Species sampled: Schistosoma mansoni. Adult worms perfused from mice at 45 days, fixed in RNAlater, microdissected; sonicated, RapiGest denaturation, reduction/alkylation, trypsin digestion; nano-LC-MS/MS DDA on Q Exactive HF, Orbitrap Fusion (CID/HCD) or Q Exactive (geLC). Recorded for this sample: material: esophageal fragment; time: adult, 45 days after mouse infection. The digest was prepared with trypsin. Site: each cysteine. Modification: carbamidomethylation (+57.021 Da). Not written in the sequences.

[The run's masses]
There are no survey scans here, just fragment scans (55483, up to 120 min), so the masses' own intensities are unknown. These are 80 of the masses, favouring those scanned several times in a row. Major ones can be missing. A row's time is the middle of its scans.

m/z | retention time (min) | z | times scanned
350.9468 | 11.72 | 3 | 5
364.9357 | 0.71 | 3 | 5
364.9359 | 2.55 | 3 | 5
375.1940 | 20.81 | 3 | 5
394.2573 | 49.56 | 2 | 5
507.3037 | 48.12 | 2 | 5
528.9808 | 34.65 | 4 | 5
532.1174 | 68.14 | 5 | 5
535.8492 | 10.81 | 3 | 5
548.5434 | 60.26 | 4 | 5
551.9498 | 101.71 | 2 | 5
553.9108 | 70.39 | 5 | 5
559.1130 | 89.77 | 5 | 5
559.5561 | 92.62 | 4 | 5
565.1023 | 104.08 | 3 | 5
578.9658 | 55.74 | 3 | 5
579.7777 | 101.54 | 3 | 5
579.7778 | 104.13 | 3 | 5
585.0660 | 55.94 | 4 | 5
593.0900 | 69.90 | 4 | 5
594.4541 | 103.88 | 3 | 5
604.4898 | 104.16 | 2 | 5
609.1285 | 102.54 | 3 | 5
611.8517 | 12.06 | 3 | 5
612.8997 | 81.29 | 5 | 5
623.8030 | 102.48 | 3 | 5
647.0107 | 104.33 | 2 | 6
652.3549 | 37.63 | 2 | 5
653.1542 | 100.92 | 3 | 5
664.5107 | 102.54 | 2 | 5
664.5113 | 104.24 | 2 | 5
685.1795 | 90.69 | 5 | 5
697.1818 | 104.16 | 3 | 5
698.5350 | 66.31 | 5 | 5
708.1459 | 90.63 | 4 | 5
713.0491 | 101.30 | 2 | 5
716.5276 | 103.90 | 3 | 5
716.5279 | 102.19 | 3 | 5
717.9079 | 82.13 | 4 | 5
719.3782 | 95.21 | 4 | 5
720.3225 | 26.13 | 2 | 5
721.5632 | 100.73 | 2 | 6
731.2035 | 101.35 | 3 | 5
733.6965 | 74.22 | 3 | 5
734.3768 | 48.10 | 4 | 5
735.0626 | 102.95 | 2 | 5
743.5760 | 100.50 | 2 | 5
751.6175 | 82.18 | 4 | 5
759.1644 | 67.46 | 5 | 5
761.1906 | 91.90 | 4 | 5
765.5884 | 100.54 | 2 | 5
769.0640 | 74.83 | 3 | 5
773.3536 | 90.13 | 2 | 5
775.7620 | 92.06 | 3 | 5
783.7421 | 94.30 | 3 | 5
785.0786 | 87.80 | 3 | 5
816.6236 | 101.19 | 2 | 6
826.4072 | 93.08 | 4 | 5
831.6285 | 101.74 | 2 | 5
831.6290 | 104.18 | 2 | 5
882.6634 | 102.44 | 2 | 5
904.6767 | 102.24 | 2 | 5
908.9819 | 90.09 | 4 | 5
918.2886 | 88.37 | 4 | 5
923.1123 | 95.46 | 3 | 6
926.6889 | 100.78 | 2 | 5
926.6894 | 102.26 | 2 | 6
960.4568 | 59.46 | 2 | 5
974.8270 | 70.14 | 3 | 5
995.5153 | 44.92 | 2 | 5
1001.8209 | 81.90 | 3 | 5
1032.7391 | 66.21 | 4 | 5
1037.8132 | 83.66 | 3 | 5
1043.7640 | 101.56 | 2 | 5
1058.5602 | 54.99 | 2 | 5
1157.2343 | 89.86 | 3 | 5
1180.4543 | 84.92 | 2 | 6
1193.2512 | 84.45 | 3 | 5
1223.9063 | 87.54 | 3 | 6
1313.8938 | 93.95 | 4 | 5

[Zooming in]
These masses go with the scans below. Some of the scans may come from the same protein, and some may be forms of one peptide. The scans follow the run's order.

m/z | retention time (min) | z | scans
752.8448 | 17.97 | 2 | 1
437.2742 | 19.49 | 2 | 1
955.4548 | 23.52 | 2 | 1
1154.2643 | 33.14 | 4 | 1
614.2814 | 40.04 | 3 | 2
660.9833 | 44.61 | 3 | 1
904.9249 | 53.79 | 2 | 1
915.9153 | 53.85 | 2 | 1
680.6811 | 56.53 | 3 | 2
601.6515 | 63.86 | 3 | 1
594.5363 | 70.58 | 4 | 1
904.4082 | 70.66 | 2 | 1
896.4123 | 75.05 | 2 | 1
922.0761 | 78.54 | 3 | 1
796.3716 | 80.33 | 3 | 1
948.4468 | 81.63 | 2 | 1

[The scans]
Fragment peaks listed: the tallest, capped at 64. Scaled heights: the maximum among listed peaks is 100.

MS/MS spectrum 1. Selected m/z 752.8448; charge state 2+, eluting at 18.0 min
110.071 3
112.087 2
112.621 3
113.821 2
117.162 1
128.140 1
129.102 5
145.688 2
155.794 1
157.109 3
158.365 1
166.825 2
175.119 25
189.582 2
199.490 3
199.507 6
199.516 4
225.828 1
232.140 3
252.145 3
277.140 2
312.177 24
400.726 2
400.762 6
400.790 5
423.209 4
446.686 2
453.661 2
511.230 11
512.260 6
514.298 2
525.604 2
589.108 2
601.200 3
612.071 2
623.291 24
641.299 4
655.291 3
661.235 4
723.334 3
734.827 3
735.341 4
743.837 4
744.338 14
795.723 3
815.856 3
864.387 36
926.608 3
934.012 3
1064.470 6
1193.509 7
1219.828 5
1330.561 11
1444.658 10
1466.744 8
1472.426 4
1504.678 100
Explained peaks: none
Likeliest peptide: unknown

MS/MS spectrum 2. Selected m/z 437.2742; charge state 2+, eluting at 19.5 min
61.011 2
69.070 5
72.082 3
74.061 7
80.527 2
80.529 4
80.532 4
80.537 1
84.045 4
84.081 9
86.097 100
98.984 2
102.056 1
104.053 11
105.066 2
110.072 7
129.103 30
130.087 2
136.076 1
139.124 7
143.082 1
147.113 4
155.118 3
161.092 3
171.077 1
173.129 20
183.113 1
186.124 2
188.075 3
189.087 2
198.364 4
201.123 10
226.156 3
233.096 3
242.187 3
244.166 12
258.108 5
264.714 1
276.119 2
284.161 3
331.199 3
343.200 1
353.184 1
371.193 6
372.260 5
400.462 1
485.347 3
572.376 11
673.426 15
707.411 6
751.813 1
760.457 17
Explained peaks: y1 147.11, y2 244.17, y3 372.26, y4 485.35, y5 572.38, y6 673.43, y7 760.46, b2 201.12, y1-H2O 129.10, y1-NH3 130.09, y2-H2O 226.16, b2-H2O 183.11, b3-H2O 284.16, b4-H2O 371.19, a2 173.13, int ST-CO 161.09, int ST-H2O 171.08, int ST 189.09, int IK 242.19, int STS-H2O 258.11, int STS 276.12, Imm-T 74.06, Imm-K-NH3 84.08, Imm-L/I 86.10
Likeliest peptide: ISTSIKPK, probability 99%
Source protein: Uncharacterized protein (A0A3Q0KHR9)

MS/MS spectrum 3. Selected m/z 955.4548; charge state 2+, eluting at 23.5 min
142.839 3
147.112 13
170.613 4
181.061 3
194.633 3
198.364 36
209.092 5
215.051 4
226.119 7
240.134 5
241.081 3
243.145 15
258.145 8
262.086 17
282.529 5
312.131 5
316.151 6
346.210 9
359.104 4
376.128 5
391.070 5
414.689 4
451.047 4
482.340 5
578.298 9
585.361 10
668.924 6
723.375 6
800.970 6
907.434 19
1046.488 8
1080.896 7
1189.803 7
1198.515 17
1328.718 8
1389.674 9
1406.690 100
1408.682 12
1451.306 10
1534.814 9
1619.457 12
Explained peaks: y1 147.11, y3 346.21, y5 578.30, y8 907.43, y13 1406.69, y14 1534.81, b2 262.09, b3 376.13, y2-NH3 258.15, y13-NH3 1389.67, b3-CH4SO 312.13, b3-NH3 359.10, int NK 243.15
Likeliest peptide: M(ox)NNKPSTTLNSQTMAQK, probability 90%
Source protein: Uncharacterized protein (A0A3Q0KHR9)

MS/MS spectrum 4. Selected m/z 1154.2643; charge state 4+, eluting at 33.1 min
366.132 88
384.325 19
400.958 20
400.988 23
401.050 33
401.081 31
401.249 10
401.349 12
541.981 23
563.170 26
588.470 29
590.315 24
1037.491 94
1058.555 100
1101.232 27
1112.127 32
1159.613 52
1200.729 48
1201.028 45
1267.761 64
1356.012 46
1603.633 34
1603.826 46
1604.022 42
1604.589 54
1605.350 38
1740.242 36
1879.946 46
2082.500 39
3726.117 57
Explained peaks: none
Likeliest peptide: unknown

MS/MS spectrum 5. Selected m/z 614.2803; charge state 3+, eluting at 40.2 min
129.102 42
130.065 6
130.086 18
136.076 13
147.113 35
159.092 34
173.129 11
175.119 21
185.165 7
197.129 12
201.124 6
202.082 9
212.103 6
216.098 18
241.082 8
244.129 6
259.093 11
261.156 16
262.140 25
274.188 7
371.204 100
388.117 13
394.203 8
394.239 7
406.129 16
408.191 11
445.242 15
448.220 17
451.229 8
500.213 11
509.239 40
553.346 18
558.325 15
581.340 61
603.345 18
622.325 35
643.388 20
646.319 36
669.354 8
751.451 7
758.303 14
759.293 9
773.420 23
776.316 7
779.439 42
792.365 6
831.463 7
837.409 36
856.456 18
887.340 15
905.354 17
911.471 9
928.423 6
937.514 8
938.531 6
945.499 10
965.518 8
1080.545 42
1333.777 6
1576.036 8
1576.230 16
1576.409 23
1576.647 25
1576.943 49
Explained peaks: y1 147.11, y2 261.16, y3 408.19, y4 509.24, y5 622.33, y7 837.41, b6 776.32, b7 905.35, y1-H2O 129.10, y1-NH3 130.09, y2-NH3 244.13, y4-CH4SO 445.24, y5-CH4SO 558.33, y7-CH4SO 773.42, b6-H2O 758.30, b6-NH3 759.29, b7-H2O 887.34, int EEM(ox)-H2O 388.12, int EEM(ox) 406.13
Likeliest peptide: QLEEM(ox)EEVSQITM(ox)NK, probability 99%
Source protein: Paramyosin (P06198)

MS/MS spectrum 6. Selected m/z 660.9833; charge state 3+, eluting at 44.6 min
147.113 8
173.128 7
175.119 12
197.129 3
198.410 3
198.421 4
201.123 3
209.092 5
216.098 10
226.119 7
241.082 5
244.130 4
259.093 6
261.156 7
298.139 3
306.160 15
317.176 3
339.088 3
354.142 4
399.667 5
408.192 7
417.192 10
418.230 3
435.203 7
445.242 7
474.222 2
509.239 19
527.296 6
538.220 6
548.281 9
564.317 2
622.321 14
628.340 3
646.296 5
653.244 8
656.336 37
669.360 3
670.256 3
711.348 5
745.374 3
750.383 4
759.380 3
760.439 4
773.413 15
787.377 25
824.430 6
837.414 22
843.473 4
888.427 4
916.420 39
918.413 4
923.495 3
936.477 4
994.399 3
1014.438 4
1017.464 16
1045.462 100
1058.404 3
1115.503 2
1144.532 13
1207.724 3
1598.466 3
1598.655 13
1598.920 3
Relative to scan 5, the neutral mass is about 140.11 Da heavier. Recurring here: scan 5's y1, y2, y3, y4, y5 and y7. Shifted by that mass: scan 5's b6 to 916.42 (b7 here), b7 to 1045.46 (b8 here).
Explained peaks: y1 147.11, y2 261.16, y3 408.19, y4 509.24, y5 622.32, y6 750.38, y7 837.41, y8 936.48, b4 527.30, b5 656.34, b6 787.38, b7 916.42, b8 1045.46, b9 1144.53, y2-NH3 244.13, y4-CH4SO 445.24, y7-CH4SO 773.41, a5 628.34, a6 759.38, a7 888.43, a8 1017.46, int SQ 216.10, int EE-H2O 241.08, int EE 259.09
Likeliest peptide: RQLEEMEEVSQITM(ox)NK, probability 99%
Source protein: Paramyosin (P06198)

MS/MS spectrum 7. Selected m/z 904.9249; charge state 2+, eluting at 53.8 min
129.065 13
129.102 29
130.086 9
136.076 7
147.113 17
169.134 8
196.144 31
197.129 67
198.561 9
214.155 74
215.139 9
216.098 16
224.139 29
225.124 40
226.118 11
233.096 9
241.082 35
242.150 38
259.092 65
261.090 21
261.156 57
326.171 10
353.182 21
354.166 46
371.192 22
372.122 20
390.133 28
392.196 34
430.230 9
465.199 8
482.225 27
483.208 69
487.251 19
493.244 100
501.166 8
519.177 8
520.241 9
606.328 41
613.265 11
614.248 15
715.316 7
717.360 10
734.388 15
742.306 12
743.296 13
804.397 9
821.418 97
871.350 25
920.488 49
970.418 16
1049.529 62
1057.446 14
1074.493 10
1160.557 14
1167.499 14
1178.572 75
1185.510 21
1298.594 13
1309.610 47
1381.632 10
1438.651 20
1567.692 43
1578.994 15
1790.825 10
Explained peaks: y1 147.11, y2 261.16, y3 392.20, y4 493.24, y5 606.33, y6 734.39, y7 821.42, y8 920.49, y9 1049.53, y10 1178.57, y11 1309.61, y12 1438.65, y13 1567.69, b2 242.15, b3 371.19, y1-H2O 129.10, y1-NH3 130.09, y6-NH3 717.36, y7-NH3 804.40, y10-H2O 1160.56, b2-H2O 224.14, b2-NH3 225.12, b3-H2O 353.18, b3-NH3 354.17, b4-H2O 482.23, b4-NH3 483.21, b5-H2O 613.27, b5-NH3 614.25, b6-H2O 742.31, b6-NH3 743.30, b7-H2O 871.35, b8-H2O 970.42, b9-H2O 1057.45, b10-H2O 1185.51, b11-H2O 1298.59, a2 214.16, int IT-H2O 197.13, int IT 215.14, int SQ 216.10, int TM 233.10, int EE-H2O 241.08, int EE 259.09, int EM 261.09, int EEM-H2O 372.12, int EEM 390.13, int SQIT 430.23, int EEME 519.18
Likeliest peptide: QLEEMEEVSQITMNK, probability 99%
Source protein: Paramyosin (P06198)

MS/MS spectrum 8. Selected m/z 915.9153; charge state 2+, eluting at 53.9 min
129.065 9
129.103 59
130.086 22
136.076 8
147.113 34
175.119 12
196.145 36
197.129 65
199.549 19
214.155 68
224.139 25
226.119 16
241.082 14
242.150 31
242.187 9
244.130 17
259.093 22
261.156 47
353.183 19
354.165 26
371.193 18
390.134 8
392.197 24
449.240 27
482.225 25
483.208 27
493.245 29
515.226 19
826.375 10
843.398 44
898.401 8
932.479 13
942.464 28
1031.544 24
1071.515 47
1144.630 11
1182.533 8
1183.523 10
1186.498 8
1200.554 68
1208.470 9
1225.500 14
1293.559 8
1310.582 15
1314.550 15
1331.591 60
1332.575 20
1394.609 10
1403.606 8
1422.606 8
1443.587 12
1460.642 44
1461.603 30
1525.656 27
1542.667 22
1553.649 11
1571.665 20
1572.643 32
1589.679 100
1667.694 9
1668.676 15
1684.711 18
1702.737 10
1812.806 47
Explained peaks: none
Likeliest peptide: unidentified

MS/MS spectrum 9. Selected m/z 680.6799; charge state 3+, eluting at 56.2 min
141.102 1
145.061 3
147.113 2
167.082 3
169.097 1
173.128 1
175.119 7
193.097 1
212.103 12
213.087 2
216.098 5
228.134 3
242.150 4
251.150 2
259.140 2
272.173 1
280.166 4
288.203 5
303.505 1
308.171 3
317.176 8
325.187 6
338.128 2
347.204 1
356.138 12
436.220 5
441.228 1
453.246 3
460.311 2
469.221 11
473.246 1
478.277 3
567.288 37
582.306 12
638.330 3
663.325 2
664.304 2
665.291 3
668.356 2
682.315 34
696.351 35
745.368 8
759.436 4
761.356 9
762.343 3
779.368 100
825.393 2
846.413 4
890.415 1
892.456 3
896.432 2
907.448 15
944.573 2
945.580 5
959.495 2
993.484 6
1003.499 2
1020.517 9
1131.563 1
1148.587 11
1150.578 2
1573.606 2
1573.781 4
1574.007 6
Explained peaks: y1 175.12, y3 347.20, y5 567.29, y6 682.32, y7 779.37, y8 892.46, b3 356.14, b4 469.22, b5 582.31, b6 696.35, b8 907.45, b10 1148.59, y2-NH3 259.14, y6-H2O 664.30, y6-NH3 665.29, y7-H2O 761.36, y7-NH3 762.34, b3-H2O 338.13, b8-NH3 890.42, b9-NH3 1003.50, b10-NH3 1131.56, a4 441.23, a6 668.36, precursor++ 1020.52, int NP 212.10, int PN(deam) 213.09, int LN 228.13, int LQ 242.15, int HL 251.15, int LNP 325.19, int PNLQ 453.25, int HLLN 478.28
Likeliest peptide: SMHLLNPNLQIPN(deam)GYATR, probability 99%
Source protein: Uncharacterized protein (A0A3Q0KHR9)

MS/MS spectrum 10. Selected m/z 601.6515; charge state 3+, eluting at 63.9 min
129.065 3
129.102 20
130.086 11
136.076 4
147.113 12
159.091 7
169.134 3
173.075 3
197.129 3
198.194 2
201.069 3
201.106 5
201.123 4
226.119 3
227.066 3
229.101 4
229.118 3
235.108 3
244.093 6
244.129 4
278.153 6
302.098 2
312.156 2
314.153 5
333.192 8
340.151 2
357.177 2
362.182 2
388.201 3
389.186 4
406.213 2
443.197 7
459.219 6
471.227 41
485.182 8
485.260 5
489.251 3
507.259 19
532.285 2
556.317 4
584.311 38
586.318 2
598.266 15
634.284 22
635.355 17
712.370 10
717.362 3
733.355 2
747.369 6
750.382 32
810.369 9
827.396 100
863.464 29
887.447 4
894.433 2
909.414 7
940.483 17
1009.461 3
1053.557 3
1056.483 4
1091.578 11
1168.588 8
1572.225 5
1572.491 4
Explained peaks: y1 147.11, y2 278.15, y3 406.21, y4 507.26, y5 635.36, y6 750.38, y7 863.46, y9 1091.58, b4 471.23, b5 584.31, b6 712.37, b7 827.40, b8 940.48, b9 1053.56, b10 1168.59, y1-H2O 129.10, y1-NH3 130.09, y3-H2O 388.20, y3-NH3 389.19, y4-H2O 489.25, y6-NH3 733.36, b2-H2O 229.10, b7-NH3 810.37, a5 556.32, int DL-CO 201.12, int DL 229.12, int QD 244.09, int DK 244.13, int LQD 357.18
Likeliest peptide: M(ox)VLE(-h2o)LQDLLDKTQMK, probability 80%
Source protein: Paramyosin (P06198), if the peptide is right

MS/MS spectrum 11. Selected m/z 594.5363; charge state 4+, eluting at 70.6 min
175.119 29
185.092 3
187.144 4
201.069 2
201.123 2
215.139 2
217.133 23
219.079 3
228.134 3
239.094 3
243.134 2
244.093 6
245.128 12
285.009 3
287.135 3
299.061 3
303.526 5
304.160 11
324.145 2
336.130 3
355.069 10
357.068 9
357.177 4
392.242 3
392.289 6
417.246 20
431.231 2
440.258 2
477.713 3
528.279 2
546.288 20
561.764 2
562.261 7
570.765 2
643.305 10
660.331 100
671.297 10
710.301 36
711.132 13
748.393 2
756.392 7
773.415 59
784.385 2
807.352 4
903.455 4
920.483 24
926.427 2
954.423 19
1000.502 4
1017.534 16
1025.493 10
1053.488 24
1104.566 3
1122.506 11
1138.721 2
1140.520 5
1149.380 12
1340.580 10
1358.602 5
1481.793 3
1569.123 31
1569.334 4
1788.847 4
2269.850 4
Explained peaks: y1 175.12, y2 304.16, y3 417.25, y4 546.29, y5 660.33, y6 773.42, y7 920.48, y8 1017.53, y9 1104.57, b2 324.15, b5 710.30, b6 807.35, b7 954.42, b7++ 477.71, b8 1053.49, b9 1140.52, b9++ 570.77, b11 1358.60, y2-NH3 287.14, y4-H2O 528.28, y5-NH3 643.31, y6-NH3 756.39, y7-NH3 903.46, y8-NH3 1000.50, b9-H2O 1122.51, b9-H2O++ 561.76, b11-H2O 1340.58, a7 926.43, a8 1025.49, int SP 185.09, int SM-H2O 201.07, int EL-CO 215.14, int PF-CO 217.13, int SM 219.08, int LN 228.13, int EL 243.13, int NE 244.09, int PF 245.13, int LNE 357.18, int PFVS 431.23
Likeliest peptide: WHRDDPFVSMSPFLNELER, probability 98%
Source protein: Uncharacterized protein (A0A3Q0KHR9)

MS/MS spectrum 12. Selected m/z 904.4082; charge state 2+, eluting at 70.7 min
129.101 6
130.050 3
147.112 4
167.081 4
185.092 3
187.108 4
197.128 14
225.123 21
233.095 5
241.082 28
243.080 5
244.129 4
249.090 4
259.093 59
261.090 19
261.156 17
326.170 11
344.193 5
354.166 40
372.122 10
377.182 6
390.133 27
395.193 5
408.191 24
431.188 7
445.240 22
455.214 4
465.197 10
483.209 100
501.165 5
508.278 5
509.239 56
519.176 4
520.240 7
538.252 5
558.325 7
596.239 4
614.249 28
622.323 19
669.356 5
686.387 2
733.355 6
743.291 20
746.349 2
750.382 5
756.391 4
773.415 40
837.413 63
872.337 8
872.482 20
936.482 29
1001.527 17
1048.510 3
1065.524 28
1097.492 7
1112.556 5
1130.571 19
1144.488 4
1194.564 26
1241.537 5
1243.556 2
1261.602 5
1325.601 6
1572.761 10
Compared with scan 5, the neutral mass is about 33.02 Da lighter. Shared peaks include that scan's y1, y2, y3, y4, y5 and y7. Shifted by that mass: that scan's b6 to 743.29, b7 to 872.34.
Explained peaks: y1 147.11, y2 261.16, y3 408.19, y4 509.24, y5 622.32, y6 750.38, y7 837.41, y8 936.48, y9 1065.52, y10 1194.56, y11 1325.60, b2 225.12, b3 354.17, b4 483.21, b5 614.25, b6 743.29, b7 872.34, y1-H2O 129.10, y2-NH3 244.13, y3-CH4SO 344.19, y4-CH4SO 445.24, y5-CH4SO 558.33, y6-CH4SO 686.39, y6-NH3 733.36, y7-CH4SO 773.42, y8-CH4SO 872.48, y9-CH4SO 1001.53, y10-CH4SO 1130.57, y11-CH4SO 1261.60, b4-H2O 465.20, b5-H2O 596.24, a2 197.13, a3 326.17, a4 455.21, int VS 187.11, int EM-CO 233.10, int EE-H2O 241.08, int EM-H2O 243.08, int TM(ox) 249.09, int EE 259.09, int EM 261.09, int EEM-H2O 372.12, int EEM 390.13, int EEME 519.18
Likeliest peptide: (pyro)-QLEEMEEVSQITM(ox)NK, probability 99%
Source protein: Paramyosin (P06198)

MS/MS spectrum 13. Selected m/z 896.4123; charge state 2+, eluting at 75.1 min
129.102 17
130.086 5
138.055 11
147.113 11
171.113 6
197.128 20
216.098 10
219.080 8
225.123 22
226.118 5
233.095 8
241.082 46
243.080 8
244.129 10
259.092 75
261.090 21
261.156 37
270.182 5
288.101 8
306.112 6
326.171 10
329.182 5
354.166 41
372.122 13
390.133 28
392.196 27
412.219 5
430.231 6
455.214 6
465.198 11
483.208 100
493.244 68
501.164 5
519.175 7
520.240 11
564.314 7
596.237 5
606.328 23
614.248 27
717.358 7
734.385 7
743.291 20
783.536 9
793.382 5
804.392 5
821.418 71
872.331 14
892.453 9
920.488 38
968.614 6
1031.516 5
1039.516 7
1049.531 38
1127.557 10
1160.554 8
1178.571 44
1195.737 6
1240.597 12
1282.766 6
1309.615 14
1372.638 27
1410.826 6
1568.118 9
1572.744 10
Against scan 12, this peptide measures about 15.99 Da lighter. Recurring here: that scan's b2, b3, b4, b5, b6, b7, y1 and y2. Shifted by that mass: scan 12's y3 to 392.20, y4 to 493.24, y5 to 606.33, y6 to 734.39, y7 to 821.42.
Explained peaks: y1 147.11, y2 261.16, y3 392.20, y4 493.24, y5 606.33, y6 734.39, y7 821.42, y8 920.49, y9 1049.53, y10 1178.57, y11 1309.62, b2 225.12, b3 354.17, b4 483.21, b5 614.25, b6 743.29, b7 872.33, y1-H2O 129.10, y1-NH3 130.09, y2-NH3 244.13, y6-NH3 717.36, y7-NH3 804.39, y9-H2O 1031.52, y10-H2O 1160.55, b4-H2O 465.20, b5-H2O 596.24, a2 197.13, a3 326.17, a4 455.21, int SQ 216.10, int TM 233.10, int EE-H2O 241.08, int EM-H2O 243.08, int EE 259.09, int EM 261.09, int SQI 329.18, int EEM-H2O 372.12, int EEM 390.13, int SQIT 430.23, int EEME 519.18
Likeliest peptide: (pyro)-QLEEMEEVSQITMNK, probability 99%
Source protein: Paramyosin (P06198)
Likely co-fragmented peptide: AM(ox)SIMNSFVNDIFER (2+, m/z 895.42): b2 219.08, b3 306.11, y4 564.31, y6 793.38, y7 892.45, y8 1039.52, y10 1240.60

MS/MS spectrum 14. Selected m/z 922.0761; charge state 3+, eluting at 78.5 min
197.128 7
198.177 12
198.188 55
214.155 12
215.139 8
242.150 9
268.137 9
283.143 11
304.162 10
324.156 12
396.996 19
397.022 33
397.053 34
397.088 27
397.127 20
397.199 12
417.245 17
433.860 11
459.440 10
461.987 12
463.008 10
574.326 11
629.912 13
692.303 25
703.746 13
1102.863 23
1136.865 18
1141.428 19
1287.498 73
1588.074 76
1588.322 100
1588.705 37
Explained peaks: y2 304.16, y3 417.25, y5 692.30, y10 1287.50, b2 242.15, a2 214.16
Likeliest peptide: QLPPEYPCITIYFSDMDCDLER as its M+2 isotope, probability 60%
Source protein: Uncharacterized protein (A0A3Q0KHR9), if the peptide is right

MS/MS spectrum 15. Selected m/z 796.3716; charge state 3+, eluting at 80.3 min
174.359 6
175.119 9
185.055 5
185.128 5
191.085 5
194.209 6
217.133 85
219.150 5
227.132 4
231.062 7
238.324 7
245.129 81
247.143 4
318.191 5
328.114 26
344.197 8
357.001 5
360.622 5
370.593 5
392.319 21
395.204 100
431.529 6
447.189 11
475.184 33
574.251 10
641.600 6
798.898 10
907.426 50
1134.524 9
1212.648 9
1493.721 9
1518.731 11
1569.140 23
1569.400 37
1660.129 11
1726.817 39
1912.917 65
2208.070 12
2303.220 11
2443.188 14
Explained peaks: y1 175.12, y3 395.20, y14 1726.82, y15++ 907.43, y16 1912.92, b2 231.06, b3 328.11, b4 475.18, b5 574.25, y9-NH3 1134.52, a4 447.19, int PF-CO 217.13, int FV-CO 219.15, int PF 245.13, int FV 247.14, int PFV 344.20
Likeliest peptide: DDPFVSMSPFLNELERDYGR, probability 90%
Source protein: Uncharacterized protein (A0A3Q0KHR9)

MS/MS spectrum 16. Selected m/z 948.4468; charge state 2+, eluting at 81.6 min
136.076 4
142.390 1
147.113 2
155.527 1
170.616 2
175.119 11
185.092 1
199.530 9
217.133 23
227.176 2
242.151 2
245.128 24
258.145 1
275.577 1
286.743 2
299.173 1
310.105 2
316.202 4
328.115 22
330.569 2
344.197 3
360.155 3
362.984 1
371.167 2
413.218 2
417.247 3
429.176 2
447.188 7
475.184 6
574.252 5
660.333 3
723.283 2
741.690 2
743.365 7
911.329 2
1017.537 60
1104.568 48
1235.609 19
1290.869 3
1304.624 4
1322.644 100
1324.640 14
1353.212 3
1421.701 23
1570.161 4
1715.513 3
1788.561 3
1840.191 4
Against scan 11, the neutral mass is about 479.24 Da lighter. Recurring here: that scan's y1, y3, y5, y8 and y9. Moved by the same mass: that scan's b6 to 328.12 (b3 here), b7 to 475.18 (b4 here), b8 to 574.25 (b5 here).
Explained peaks: y1 175.12, y3 417.25, y5 660.33, y8 1017.54, y9 1104.57, y10 1235.61, y11 1322.64, y12 1421.70, b3 328.12, b4 475.18, b5 574.25, y11-H2O 1304.62, b3-H2O 310.11, a4 447.19, int SP 185.09, int PF-CO 217.13, int PF 245.13, int PFV 344.20, int DPF 360.16
Likeliest peptide: DDPFVSMSPFLNELER, probability 99%
Source protein: Uncharacterized protein (A0A3Q0KHR9)

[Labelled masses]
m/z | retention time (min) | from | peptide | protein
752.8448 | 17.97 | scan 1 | unknown | -
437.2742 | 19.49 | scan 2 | ISTSIKPK | Uncharacterized protein (A0A3Q0KHR9)
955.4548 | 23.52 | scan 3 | M(ox)NNKPSTTLNSQTMAQK | Uncharacterized protein (A0A3Q0KHR9)
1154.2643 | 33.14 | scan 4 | unknown | -
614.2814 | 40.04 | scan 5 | QLEEM(ox)EEVSQITM(ox)NK | Paramyosin (P06198)
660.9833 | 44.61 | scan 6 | RQLEEMEEVSQITM(ox)NK | Paramyosin (P06198)
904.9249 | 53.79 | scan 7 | QLEEMEEVSQITMNK | Paramyosin (P06198)
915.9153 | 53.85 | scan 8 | unknown | -
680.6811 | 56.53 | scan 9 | SMHLLNPNLQIPN(deam)GYATR | Uncharacterized protein (A0A3Q0KHR9)
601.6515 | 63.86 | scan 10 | M(ox)VLE(-h2o)LQDLLDKTQMK (uncertain) | Paramyosin (P06198), if the peptide is right
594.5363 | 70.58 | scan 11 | WHRDDPFVSMSPFLNELER | Uncharacterized protein (A0A3Q0KHR9)
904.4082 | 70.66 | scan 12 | (pyro)-QLEEMEEVSQITM(ox)NK | Paramyosin (P06198)
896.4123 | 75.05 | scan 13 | (pyro)-QLEEMEEVSQITMNK | Paramyosin (P06198)
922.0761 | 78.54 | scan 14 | QLPPEYPCITIYFSDMDCDLER as its M+2 isotope (uncertain) | Uncharacterized protein (A0A3Q0KHR9), if the peptide is right
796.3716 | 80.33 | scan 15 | DDPFVSMSPFLNELERDYGR | Uncharacterized protein (A0A3Q0KHR9)
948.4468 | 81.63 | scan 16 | DDPFVSMSPFLNELER | Uncharacterized protein (A0A3Q0KHR9)

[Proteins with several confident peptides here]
- Scans 2, 3, 9, 11, 15 and 16: 6 peptides of Uncharacterized protein (A0A3Q0KHR9). These scans cover residues 31-65, 107-129 and 145-152 of its 180 residues. Scan 14 may belong here too.
- Scans 5, 6, 7, 12 and 13: 2 peptides of Paramyosin (P06198). These scans cover residues 797-812 of its 866 residues. Scan 10 may belong here too.